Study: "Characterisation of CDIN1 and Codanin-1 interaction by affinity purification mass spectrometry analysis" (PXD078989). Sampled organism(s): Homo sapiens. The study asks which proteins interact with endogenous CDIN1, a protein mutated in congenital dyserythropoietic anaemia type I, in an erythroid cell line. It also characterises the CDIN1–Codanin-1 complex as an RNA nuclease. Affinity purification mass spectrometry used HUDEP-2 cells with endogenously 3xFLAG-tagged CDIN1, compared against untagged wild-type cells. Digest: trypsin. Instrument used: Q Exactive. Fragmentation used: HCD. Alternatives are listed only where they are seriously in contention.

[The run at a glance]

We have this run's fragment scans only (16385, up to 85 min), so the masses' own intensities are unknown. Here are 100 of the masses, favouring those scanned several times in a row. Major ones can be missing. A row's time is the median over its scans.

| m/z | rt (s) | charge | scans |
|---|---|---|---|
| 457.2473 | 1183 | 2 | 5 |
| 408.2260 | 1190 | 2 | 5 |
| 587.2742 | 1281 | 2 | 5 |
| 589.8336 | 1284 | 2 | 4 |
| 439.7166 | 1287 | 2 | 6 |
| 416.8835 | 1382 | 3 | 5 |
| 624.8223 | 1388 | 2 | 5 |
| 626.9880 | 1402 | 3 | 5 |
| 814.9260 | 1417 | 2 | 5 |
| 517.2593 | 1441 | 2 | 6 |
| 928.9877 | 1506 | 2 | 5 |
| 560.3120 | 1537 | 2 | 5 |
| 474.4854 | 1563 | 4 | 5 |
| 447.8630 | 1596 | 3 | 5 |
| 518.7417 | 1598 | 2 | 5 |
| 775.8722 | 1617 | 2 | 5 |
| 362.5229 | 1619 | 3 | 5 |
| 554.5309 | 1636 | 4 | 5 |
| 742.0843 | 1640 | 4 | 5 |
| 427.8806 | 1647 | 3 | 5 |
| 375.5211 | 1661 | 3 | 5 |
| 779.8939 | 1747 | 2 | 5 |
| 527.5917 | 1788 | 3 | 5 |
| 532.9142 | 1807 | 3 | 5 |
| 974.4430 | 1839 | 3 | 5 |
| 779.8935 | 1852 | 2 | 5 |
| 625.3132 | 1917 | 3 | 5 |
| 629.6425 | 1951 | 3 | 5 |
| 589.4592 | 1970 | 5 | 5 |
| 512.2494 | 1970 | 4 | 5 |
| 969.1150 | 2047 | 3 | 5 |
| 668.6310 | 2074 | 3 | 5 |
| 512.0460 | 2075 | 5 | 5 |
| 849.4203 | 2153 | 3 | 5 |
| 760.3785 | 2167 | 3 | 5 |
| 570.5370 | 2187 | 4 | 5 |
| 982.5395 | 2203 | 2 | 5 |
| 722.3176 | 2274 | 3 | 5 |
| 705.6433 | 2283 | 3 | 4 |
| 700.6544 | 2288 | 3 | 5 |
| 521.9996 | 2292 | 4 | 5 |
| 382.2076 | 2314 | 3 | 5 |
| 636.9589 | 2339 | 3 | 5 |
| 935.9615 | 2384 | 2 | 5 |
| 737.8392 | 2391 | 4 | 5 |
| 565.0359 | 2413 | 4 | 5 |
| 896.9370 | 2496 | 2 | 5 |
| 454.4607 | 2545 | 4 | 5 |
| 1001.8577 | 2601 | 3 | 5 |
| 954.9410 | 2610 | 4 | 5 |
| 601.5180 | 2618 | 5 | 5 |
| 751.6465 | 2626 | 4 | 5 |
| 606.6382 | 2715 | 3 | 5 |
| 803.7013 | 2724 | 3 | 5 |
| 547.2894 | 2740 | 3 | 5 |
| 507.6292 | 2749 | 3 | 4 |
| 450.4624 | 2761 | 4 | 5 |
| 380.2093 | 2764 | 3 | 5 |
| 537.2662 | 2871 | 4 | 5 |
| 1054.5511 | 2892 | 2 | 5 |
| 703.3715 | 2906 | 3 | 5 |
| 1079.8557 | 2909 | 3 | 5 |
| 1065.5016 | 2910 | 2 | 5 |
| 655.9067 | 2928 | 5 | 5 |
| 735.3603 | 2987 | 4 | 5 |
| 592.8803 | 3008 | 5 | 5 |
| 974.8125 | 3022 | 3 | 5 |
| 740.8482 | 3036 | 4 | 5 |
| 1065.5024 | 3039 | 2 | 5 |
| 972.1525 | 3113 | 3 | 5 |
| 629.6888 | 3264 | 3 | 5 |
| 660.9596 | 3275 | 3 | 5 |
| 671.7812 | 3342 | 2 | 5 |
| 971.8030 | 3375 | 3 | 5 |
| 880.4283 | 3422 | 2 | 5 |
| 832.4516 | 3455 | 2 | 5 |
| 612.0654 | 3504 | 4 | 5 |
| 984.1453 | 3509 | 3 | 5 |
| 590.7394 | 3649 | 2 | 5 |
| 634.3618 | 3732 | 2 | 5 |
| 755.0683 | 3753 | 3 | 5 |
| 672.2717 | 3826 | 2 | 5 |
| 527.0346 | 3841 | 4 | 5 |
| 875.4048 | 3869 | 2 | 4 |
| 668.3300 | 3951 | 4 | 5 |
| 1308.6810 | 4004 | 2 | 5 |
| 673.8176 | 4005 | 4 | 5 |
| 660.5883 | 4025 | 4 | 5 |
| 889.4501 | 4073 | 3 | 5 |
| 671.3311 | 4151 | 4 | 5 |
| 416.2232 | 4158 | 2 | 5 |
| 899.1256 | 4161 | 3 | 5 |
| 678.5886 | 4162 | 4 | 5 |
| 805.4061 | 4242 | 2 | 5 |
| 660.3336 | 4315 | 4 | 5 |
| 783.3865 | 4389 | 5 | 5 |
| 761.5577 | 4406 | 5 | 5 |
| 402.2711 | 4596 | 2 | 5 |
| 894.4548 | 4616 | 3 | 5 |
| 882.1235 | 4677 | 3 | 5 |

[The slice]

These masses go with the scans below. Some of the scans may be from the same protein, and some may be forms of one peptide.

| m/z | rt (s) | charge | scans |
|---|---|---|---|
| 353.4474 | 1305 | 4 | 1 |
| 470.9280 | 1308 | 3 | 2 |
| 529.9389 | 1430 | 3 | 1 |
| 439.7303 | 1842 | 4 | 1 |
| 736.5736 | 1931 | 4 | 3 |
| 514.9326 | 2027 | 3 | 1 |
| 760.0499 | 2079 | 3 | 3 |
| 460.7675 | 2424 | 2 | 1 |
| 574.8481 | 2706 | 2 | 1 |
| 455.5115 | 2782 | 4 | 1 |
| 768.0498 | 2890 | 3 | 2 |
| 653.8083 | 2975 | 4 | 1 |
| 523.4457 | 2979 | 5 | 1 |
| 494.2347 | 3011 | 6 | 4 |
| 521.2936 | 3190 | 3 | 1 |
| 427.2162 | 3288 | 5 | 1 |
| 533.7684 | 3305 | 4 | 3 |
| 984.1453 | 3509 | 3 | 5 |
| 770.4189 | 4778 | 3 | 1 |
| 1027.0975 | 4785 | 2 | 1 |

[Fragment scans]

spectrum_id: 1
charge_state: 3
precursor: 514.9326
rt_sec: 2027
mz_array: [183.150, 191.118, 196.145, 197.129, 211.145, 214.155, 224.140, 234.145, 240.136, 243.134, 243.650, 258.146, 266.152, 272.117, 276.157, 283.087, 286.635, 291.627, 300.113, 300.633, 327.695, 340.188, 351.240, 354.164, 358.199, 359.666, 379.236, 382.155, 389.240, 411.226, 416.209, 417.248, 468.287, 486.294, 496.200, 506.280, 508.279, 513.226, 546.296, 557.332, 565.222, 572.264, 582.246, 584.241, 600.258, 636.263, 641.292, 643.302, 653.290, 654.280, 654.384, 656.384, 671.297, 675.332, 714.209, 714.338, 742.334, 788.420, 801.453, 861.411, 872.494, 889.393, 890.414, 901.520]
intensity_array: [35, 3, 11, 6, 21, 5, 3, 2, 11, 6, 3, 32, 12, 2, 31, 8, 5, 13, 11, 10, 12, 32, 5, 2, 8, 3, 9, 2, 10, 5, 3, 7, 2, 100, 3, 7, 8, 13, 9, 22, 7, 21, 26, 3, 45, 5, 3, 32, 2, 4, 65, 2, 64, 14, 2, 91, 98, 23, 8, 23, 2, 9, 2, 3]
Peaks accounted for: 486.294 is y4; 742.334 is b7; 714.338 is a7; 654.384 is y6; 671.297 is b6; 600.258 is b5; 183.150 is int(PI-CO); 643.302 is a6; 340.188 is int(PIE); 258.146 is y2-H2O; 276.157 is y2; 582.246 is b5-H2O; 557.332 is y5; 572.264 is a5; 211.145 is int(PI); 291.627 is b5-H2O++; 513.226 is b4; 266.152 is int(PAP); 327.695 is y6++; 300.113 is b2; 389.240 is y3; 300.633 is b5++; 379.236 is int(PAPI); 508.279 is int(PAPIE); 801.453 is y7; 283.087 is b2-NH3; 243.134 is int(IE); 411.226 is int(APIE); 243.650 is y4++; 496.200 is b4-NH3; 468.287 is y4-H2O; 872.494 is y8; 382.155 is b3-NH3; 272.117 is a2; 653.290 is b6-H2O
Interpretation: C[+39.9949]RVNSAAFPAPIEK
Assignment confidence: more likely than not

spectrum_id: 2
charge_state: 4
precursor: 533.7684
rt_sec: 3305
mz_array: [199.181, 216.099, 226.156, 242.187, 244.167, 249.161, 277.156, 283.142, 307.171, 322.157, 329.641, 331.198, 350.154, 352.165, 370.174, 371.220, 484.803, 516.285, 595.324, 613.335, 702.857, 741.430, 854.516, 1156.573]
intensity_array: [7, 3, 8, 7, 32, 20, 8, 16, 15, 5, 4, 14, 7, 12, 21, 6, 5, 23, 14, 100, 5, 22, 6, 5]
Peaks accounted for: nothing assigned
Interpretation: unknown

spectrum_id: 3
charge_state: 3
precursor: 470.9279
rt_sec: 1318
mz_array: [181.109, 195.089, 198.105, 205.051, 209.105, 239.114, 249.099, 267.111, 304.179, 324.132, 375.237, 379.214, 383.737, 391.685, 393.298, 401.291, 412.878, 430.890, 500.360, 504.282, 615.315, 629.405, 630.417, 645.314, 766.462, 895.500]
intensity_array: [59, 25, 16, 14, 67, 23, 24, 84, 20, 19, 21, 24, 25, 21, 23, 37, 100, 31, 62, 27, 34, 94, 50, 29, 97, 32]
Peaks accounted for: 766.462 is y6; 629.405 is y5; 267.111 is int(HE); 209.105 is b2; 500.360 is y4; 181.109 is a2; 401.291 is y3; 895.500 is y7; 645.314 is b6; 195.089 is int(GH); 383.737 is y6++; 379.214 is b4; 249.099 is int(HE-H2O); 239.114 is int(HE-CO); 391.685 is b7++; 304.179 is b3-H2O; 324.132 is int(GHE)
Interpretation: HAIGHEHEVLLR
Assignment confidence: almost certain
Source protein: CDAN1-interacting nuclease 1 (CDIN1, Q9Y2V0)

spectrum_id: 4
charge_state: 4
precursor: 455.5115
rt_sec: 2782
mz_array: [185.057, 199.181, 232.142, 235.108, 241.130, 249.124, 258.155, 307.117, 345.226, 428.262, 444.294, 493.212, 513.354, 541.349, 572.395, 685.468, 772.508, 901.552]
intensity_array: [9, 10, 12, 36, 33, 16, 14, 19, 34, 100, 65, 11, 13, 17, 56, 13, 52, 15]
Peaks accounted for: 428.262 is b4; 444.294 is y4; 572.395 is y5; 772.508 is y7; 345.226 is y3; 241.130 is b2-NH3; 541.349 is b5; 901.552 is y8; 258.155 is b2; 685.468 is y6; 513.354 is a5; 232.142 is y2
Interpretation: TRLGLDDFESLKVIGR
Assignment confidence: almost certain
Source protein: Serine/threonine-protein kinase 38-like (STK38L, Q9Y2H1)

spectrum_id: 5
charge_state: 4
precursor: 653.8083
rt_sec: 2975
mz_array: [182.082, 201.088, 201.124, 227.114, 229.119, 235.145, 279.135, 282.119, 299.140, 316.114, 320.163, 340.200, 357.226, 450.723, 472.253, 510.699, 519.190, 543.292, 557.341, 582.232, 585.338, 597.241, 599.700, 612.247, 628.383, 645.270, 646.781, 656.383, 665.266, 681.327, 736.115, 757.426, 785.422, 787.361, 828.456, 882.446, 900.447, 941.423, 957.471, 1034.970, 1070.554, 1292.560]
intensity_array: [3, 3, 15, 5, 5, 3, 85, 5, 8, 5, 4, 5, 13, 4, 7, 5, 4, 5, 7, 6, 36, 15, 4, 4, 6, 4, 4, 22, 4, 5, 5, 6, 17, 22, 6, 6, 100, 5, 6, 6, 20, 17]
Peaks accounted for: nothing assigned
Interpretation: unassigned

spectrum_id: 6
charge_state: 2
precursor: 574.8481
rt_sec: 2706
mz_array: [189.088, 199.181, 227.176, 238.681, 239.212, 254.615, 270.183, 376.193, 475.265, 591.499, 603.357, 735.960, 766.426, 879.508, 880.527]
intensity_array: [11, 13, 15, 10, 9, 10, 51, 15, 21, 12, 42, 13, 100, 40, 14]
Peaks accounted for: 766.426 is y6; 603.357 is y5; 879.508 is y7; 475.265 is y4; 227.176 is int(LI); 376.193 is y3; 199.181 is int(LI-CO)
Interpretation: RLIYKVSNR
Assignment confidence: highly likely
Source protein: Immunoglobulin kappa variable 2-30 (IGKV2-30, P06310)

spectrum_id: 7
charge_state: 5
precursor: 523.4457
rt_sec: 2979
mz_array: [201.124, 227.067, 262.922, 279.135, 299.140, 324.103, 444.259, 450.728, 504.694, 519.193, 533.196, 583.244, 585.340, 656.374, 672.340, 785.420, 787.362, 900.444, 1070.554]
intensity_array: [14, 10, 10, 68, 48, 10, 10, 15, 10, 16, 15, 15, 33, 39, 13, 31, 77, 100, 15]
Peaks accounted for: nothing assigned
Interpretation: no peptide assigned

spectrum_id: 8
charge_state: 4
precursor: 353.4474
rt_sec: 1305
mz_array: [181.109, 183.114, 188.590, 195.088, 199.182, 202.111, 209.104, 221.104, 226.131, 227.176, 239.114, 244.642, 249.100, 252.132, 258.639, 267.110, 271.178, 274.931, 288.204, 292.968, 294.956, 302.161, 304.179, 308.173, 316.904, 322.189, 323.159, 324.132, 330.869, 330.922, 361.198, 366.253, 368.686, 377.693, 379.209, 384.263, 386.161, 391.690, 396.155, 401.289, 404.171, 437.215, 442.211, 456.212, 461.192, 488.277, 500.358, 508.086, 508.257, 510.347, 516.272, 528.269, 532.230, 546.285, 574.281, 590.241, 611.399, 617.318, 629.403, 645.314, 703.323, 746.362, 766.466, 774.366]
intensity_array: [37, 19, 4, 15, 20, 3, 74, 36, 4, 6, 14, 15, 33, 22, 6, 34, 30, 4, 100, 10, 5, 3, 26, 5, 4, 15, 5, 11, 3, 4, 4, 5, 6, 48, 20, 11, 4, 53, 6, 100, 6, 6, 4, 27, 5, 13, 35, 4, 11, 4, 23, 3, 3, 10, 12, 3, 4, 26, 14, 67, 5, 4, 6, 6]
The same neutral mass as scan 3, at another charge and at about the same time. The peaks in common include that scan's b2, b4, b6, b7++, y3, y4, y5 and y6.
Peaks accounted for: 288.204 is y2; 401.289 is y3; 209.104 is b2; 645.314 is b6; 391.690 is b7++; 181.109 is a2; 500.358 is y4; 267.110 is int(HE); 249.100 is int(HE-H2O); 271.178 is y2-NH3; 456.212 is b8++; 304.179 is b3-H2O; 617.318 is a6; 516.272 is b5; 199.182 is int(LL-CO); 379.209 is b4; 195.088 is int(GH); 322.189 is b3; 629.403 is y5; 239.114 is int(HE-CO); 488.277 is a5; 324.132 is int(GHE); 384.263 is y3-NH3; 258.639 is b5++; 766.466 is y6; 396.155 is int(EHE); 227.176 is int(LL); 404.171 is int(HEH); 437.215 is int(IGHE); 323.159 is b6++; 308.173 is int(IGH); 461.192 is int(GHEH); 386.161 is int(HEH-H2O); 361.198 is b4-H2O
Interpretation: HAIGHEHEVLLR
Assignment confidence: almost certain
Source protein: CDAN1-interacting nuclease 1 (CDIN1, Q9Y2V0)

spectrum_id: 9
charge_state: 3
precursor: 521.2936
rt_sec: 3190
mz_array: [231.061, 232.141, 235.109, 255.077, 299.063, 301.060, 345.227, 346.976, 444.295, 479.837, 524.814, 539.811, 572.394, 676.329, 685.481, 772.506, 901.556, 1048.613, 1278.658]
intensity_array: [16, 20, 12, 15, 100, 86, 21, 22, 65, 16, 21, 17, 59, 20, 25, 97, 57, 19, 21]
Relative to scan 4, the neutral mass is about 257.16 Da lighter. The peaks in common include scan 4's y2, y3, y4, y5, y6, y7 and y8.
Peaks accounted for: 772.506 is y7; 444.295 is y4; 572.394 is y5; 901.556 is y8; 685.481 is y6; 1278.658 is y11; 524.814 is y9++; 345.227 is y3; 232.141 is y2; 1048.613 is y9; 231.061 is int(DD)
Interpretation: LGLDDFESLKVIGR
Assignment confidence: almost certain
Source protein: Serine/threonine-protein kinase 38-like (STK38L, Q9Y2H1)

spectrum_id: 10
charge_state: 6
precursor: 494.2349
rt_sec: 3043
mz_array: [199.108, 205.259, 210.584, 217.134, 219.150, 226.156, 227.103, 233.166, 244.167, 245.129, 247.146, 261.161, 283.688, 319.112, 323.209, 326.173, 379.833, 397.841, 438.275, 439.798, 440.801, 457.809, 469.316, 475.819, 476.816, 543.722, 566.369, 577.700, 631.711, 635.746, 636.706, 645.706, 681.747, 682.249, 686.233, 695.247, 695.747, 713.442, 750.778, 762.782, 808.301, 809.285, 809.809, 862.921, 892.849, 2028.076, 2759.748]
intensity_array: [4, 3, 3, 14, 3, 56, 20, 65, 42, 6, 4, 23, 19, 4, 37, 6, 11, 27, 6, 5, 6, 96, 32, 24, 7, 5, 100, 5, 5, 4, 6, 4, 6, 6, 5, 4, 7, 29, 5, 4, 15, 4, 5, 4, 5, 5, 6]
Peaks accounted for: 566.369 is y5; 226.156 is y2-H2O; 244.167 is y2; 323.209 is int(PPK); 469.316 is y4; 713.442 is y6; 283.688 is y5++; 808.301 is b13++; 695.747 is b11++ 13C; 636.706 is b10-H2O++; 326.173 is int(VPE); 686.233 is b11-H2O++; 695.247 is b11++; 645.706 is b10++
Interpretation: DC[+57.0215]GC[+57.0215]KPC[+57.0215]IC[+57.0215]TVPEVSSVFIFPPKPK + a calcium ion in place of two protons (+37.947 Da) (site open)
Assignment confidence: about even

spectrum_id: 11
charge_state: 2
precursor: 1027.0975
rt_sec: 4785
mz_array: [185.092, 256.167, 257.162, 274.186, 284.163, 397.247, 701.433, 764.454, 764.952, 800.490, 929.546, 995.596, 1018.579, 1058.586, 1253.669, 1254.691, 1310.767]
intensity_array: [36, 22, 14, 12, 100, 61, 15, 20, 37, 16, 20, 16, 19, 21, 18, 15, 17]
Peaks accounted for: 284.163 is b3; 397.247 is b4; 185.092 is b2; 256.167 is a3; 1058.586 is y10; 764.454 is y14++; 929.546 is y9; 1018.579 is prec-NH3++; 1253.669 is b11; 1310.767 is y12-NH3; 800.490 is y8; 995.596 is b9; 701.433 is y7; 257.162 is y2-NH3; 274.186 is y2
Interpretation: [+42.0106]-AAVLESLLREEVSVAAVVR
Assignment confidence: almost certain
Source protein: Codanin-1 (CDAN1, Q8IWY9)

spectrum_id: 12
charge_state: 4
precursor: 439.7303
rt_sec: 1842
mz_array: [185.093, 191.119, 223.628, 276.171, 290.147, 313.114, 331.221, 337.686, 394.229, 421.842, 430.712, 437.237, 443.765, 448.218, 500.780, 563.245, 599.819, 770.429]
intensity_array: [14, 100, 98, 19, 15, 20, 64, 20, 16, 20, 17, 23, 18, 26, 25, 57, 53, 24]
Peaks accounted for: 191.119 is a2; 223.628 is y3++; 331.221 is y2; 500.780 is y8++; 770.429 is y6-NH3; 337.686 is y5++; 276.171 is int(FK); 443.765 is y7++; 394.229 is y6++
Interpretation: AFFKM[+15.9949]DNVLIDDRR
Assignment confidence: highly likely
Source protein: Peptidyl-prolyl cis-trans isomerase-like 4 (PPIL4, Q8WUA2)

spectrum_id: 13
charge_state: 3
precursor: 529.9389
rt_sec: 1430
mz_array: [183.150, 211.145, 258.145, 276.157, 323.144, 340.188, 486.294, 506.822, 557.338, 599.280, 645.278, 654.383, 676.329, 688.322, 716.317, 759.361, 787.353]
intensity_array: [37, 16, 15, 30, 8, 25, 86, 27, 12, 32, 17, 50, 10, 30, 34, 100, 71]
Peaks accounted for: 759.361 is a7; 486.294 is y4; 787.353 is b7; 654.383 is y6; 183.150 is int(PI-CO); 716.317 is b6; 688.322 is a6; 276.157 is y2; 340.188 is int(PIE); 645.278 is b5; 211.145 is int(PI); 258.145 is y2-H2O; 557.338 is y5; 323.144 is b5++
Interpretation: [+27.9949]-C[+57.0215]RVNSAAFPAPIEK
Assignment confidence: more likely than not
Close rivals: C[+57.0215]RVNS[+27.9949]AAFPAPIEK, less likely
The doubt is over which residue is modified.

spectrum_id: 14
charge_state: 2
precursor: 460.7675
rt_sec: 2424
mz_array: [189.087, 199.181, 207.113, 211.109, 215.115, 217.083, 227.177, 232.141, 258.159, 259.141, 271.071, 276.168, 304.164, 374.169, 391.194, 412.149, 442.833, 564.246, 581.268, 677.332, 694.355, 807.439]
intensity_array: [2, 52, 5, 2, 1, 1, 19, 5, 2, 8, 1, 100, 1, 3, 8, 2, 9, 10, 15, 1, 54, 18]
Peaks accounted for: 276.168 is y2; 694.355 is y5; 199.181 is a2; 227.177 is b2; 807.439 is y6; 581.268 is y4; 564.246 is y4-NH3; 259.141 is y2-NH3; 391.194 is y3; 374.169 is y3-NH3; 258.159 is y2-H2O; 189.087 is int(DT-CO); 677.332 is y5-NH3; 304.164 is int(LW[+3.9949]); 217.083 is int(DT)
Interpretation: ILLW[+3.9949]DTR
Assignment confidence: highly likely
Source protein: Methylosome protein WDR77 (WDR77, Q9BQA1) (or a close relative)

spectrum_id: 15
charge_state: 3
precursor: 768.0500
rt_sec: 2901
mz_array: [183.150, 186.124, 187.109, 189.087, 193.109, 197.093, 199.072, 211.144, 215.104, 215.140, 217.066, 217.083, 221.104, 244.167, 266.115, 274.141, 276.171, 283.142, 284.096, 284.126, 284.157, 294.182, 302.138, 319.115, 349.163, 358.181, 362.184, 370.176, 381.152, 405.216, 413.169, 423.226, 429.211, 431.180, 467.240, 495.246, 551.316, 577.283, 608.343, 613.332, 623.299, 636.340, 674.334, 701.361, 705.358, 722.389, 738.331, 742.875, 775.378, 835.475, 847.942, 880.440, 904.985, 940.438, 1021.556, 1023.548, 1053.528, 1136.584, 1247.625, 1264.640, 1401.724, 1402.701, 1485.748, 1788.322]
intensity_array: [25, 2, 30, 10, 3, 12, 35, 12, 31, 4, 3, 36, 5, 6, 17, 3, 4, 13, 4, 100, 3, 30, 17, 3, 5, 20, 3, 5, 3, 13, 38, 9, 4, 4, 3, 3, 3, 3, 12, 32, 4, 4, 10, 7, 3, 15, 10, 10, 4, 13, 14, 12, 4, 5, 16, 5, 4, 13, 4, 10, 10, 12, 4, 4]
Peaks accounted for: 284.126 is b3-H2O; 413.169 is b4-H2O; 217.083 is int(SE); 199.072 is int(SE-H2O); 215.104 is b2; 294.182 is y2; 187.109 is a2; 183.150 is int(LP-CO); 358.181 is int(PIM[+15.9949]); 302.138 is b3; 1021.556 is y8; 722.389 is y6; 835.475 is y7; 405.216 is y3-H2O; 1136.584 is y9; 211.144 is int(LP); 197.093 is b2-H2O; 608.343 is y5; 189.087 is int(SE-CO); 1264.640 is y10; 738.331 is int(PIM[+15.9949]HQD); 423.226 is y3; 701.361 is y11++; 623.299 is b6-H2O; 1247.625 is y10-NH3; 276.171 is y2-H2O; 431.180 is b4; 429.211 is int(NGKE); 705.358 is y6-NH3; 551.316 is y4; 274.141 is a3; 381.152 is int(HQD); 186.124 is int(GK)
Interpretation: [+27.9949]-SVSELPIM[+15.9949]HQDWLNGKEFK
Assignment confidence: highly likely

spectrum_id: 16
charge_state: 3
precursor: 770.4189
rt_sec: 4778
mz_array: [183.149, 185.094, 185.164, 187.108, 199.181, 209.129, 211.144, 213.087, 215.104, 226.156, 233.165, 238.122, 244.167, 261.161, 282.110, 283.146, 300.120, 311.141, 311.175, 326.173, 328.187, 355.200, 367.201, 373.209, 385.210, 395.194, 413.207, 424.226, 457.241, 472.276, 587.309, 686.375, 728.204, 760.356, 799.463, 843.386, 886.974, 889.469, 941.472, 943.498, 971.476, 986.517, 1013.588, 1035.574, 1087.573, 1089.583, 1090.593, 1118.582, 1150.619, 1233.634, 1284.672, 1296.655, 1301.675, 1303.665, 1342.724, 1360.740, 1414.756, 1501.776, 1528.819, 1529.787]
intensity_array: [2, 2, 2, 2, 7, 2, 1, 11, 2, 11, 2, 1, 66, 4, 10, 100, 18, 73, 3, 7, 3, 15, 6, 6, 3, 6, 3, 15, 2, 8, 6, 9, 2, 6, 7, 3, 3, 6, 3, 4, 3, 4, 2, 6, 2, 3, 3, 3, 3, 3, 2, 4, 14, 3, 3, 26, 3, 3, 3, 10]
Peaks accounted for: 283.146 is a2; 311.141 is b2; 244.167 is y2; 1360.740 is y12; 300.120 is int(PDS); 424.226 is b3; 355.200 is y3-H2O; 226.156 is y2-H2O; 213.087 is int(PD); 282.110 is int(PDS-H2O); 686.375 is y6; 472.276 is y4; 799.463 is y7; 326.173 is int(LPD); 587.309 is y5; 373.209 is y3; 261.161 is int(FI); 1296.655 is b11; 328.187 is int(LVD); 1342.724 is y12-H2O; 886.974 is y16++; 413.207 is int(LPDS); 183.149 is int(LP-CO); 233.165 is int(FI-CO); 215.104 is int(VD); 1013.588 is y9; 187.108 is y3++; 185.094 is int(PD-CO); 211.144 is int(LP)
Interpretation: YFILPDSLPLDTLLVDVEPK, carrying a sodium ion in place of a proton (+21.982 Da) at an undetermined site
Assignment confidence: highly likely
Source protein: Small nuclear ribonucleoprotein Sm D1 (SNRPD1, P62314)

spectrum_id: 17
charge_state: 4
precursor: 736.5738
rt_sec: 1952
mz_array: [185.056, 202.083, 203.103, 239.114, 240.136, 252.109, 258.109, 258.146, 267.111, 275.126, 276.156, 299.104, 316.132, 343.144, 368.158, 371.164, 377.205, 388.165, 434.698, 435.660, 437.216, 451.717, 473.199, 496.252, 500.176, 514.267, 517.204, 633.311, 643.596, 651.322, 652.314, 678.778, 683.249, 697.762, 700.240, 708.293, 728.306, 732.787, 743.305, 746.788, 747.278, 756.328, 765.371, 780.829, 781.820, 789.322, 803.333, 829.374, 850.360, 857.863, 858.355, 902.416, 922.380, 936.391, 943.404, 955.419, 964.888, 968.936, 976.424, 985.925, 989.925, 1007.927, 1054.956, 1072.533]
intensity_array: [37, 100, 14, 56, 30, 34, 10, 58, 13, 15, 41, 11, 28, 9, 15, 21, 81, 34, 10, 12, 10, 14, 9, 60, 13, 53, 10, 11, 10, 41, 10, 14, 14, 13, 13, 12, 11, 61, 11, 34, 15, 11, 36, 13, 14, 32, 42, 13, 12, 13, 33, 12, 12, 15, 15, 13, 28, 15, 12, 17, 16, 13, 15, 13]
Peaks accounted for: 202.083 is b2; 377.205 is y3; 496.252 is y4-H2O; 258.146 is y2-H2O; 239.114 is int(HT); 514.267 is y4; 276.156 is y2; 651.322 is y5; 185.056 is b2-NH3; 765.371 is y6; 388.165 is b3; 252.109 is int(HN); 316.132 is int(WE); 964.888 is b17++; 368.158 is int(HTE); 936.391 is b16++; 968.936 is y16++; 275.126 is int(HH); 451.717 is y7++; 500.176 is b4-NH3; 1072.533 is y9; 829.374 is y14-H2O++; 902.416 is y7; 633.311 is y5-H2O; 517.204 is b4; 258.109 is int(EAG)
Interpretation: SNWEAGNTFTC[+57.0215]SVLHEGLHNHHTEK with a potassium ion in place of a proton (+37.956 Da) (unlocalised)
Assignment confidence: highly likely

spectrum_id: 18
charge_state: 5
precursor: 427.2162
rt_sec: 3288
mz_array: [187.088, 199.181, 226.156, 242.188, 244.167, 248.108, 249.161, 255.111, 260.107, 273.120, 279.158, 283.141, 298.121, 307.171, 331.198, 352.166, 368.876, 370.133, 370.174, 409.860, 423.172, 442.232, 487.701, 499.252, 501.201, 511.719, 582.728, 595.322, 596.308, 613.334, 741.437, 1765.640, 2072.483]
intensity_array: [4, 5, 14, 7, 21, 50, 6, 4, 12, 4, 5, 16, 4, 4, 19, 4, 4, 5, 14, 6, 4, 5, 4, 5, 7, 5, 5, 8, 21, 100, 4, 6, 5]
Peaks accounted for: 613.334 is y6; 244.167 is y2; 596.308 is y6-NH3; 370.174 is int(TPGN); 226.156 is b2; 595.322 is y6-H2O; 499.252 is b9++; 307.171 is y6++
Interpretation: KPRC[+57.0215]GVPDSGGFM[+15.9949]LTPGNPK with an M+1 precursor
Assignment confidence: about even
Source protein: Neutrophil collagenase (MMP8, P22894), if the peptide is right

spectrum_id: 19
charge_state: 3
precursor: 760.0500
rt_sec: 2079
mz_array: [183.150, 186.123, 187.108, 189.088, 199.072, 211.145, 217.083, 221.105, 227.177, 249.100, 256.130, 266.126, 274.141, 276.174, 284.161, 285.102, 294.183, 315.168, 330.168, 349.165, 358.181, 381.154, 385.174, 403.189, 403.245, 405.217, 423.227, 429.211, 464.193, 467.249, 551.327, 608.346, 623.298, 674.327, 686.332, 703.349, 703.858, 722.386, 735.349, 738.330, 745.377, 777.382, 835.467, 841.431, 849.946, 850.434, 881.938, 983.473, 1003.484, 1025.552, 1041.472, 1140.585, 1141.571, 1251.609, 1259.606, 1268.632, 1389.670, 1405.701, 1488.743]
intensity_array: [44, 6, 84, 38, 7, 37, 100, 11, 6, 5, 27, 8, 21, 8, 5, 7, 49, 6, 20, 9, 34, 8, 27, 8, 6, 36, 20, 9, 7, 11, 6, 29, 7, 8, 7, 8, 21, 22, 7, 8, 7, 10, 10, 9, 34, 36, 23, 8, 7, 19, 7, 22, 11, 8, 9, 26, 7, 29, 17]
Against scan 15, the neutral mass is about 24.00 Da lighter. The peaks in common include scan 15's y2, y3, y4, y5, y6 and y7.
Peaks accounted for: 217.083 is int(SE); 187.108 is b2; 294.183 is y2; 183.150 is int(LP-CO); 189.088 is int(SE-CO); 211.145 is int(LP); 405.217 is y3-H2O; 358.181 is int(PIM[+15.9949]); 608.346 is y5; 1405.701 is y11; 385.174 is b4-H2O; 256.130 is b3-H2O; 1268.632 is y10; 881.938 is y14++; 722.386 is y6; 1140.585 is y9; 274.141 is b3; 330.168 is int(SEL); 423.227 is y3; 1025.552 is y8; 835.467 is y7; 429.211 is int(NGKE); 276.174 is y2-H2O; 738.330 is int(PIM[+15.9949]HQD); 266.126 is int(HQ); 381.154 is int(HQD); 703.349 is y11++; 1251.609 is y10-NH3; 403.189 is b4; 199.072 is int(SE-H2O); 285.102 is int(M[+15.9949]H); 623.298 is int(PIM[+15.9949]HQ); 551.327 is y4; 186.123 is int(GK); 315.168 is int(GKE)
Interpretation: SVSELPIM[+15.9949]HQDW[+3.9949]LNGKEFK
Assignment confidence: highly likely

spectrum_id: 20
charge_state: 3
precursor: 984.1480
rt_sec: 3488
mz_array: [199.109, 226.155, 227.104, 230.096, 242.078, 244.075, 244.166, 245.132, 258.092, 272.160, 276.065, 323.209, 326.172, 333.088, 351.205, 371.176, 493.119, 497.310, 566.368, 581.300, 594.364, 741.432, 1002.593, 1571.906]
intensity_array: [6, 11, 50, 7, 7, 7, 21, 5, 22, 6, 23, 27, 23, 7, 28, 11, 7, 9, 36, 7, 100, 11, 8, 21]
Peaks accounted for: 594.364 is y5; 351.205 is int(PPK[+27.9949]); 276.065 is b2; 326.172 is int(VPE); 244.166 is y2; 371.176 is int(PC[+57.0215]I); 741.432 is y6; 226.155 is y2-H2O; 497.310 is y4; 493.119 is b4; 333.088 is b3
Interpretation: DC[+57.0215]GC[+57.0215]KPC[+57.0215]IC[+57.0215]TVPEVSSVFIFPPK[+27.9949]PK
Assignment confidence: less likely
Close rivals: DC[+57.0215]GC[+57.0215]KPC[+57.0215]IC[+57.0215]T[+27.9949]VPEVSSVFIFPPKPK, less likely; DC[+57.0215]GC[+57.0215]K[+27.9949]PC[+57.0215]IC[+57.0215]TVPEVSSVFIFPPKPK, less likely
The doubt is over which residue is modified.

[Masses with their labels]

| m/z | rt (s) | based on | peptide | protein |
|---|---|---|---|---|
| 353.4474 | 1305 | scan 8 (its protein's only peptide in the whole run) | HAIGHEHEVLLR | CDIN1 (rests on one peptide) |
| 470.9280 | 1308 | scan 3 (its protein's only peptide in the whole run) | HAIGHEHEVLLR | CDIN1 (rests on one peptide) |
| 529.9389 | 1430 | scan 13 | [+27.9949]-C[+57.0215]RVNSAAFPAPIEK (site uncertain) | - |
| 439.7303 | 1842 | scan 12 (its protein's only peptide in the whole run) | AFFKM[+15.9949]DNVLIDDRR | PPIL4 (rests on one peptide) |
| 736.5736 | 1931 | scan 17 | SNWEAGNTFTC[+57.0215]SVLHEGLHNHHTEK + a potassium ion in place of a proton (+37.956 Da) (site open) | - |
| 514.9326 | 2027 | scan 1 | C[+39.9949]RVNSAAFPAPIEK (uncertain) | - |
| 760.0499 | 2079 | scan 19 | SVSELPIM[+15.9949]HQDW[+3.9949]LNGKEFK | - |
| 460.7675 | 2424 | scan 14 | ILLW[+3.9949]DTR | WDR77 (or a close relative) |
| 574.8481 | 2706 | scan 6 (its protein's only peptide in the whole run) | RLIYKVSNR | IGKV2-30 (rests on one peptide) |
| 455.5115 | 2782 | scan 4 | TRLGLDDFESLKVIGR | STK38L |
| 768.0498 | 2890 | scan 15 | [+27.9949]-SVSELPIM[+15.9949]HQDWLNGKEFK | - |
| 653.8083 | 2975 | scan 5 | unassigned | - |
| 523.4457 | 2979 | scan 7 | unassigned | - |
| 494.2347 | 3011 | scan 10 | DC[+57.0215]GC[+57.0215]KPC[+57.0215]IC[+57.0215]TVPEVSSVFIFPPKPK, carrying a calcium ion in place of two protons (+37.947 Da) at an undetermined site (only a guess) | - |
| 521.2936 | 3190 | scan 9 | LGLDDFESLKVIGR | STK38L |
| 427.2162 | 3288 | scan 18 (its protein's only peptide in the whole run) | KPRC[+57.0215]GVPDSGGFM[+15.9949]LTPGNPK with an M+1 precursor (uncertain) | MMP8, if the peptide is right (rests on one peptide) |
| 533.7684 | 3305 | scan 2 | unassigned | - |
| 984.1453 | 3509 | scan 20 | DC[+57.0215]GC[+57.0215]KPC[+57.0215]IC[+57.0215]TVPEVSSVFIFPPK[+27.9949]PK (only a guess) | - |
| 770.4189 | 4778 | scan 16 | YFILPDSLPLDTLLVDVEPK with a sodium ion in place of a proton (+21.982 Da); the site is not settled | SNRPD1 |
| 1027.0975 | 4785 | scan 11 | [+42.0106]-AAVLESLLREEVSVAAVVR | CDAN1 |

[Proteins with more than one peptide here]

- Scans 4 and 9: 2 peptides of Serine/threonine-protein kinase 38-like (STK38L, Q9Y2H1). These scans cover residues 83-98 of its 464 residues.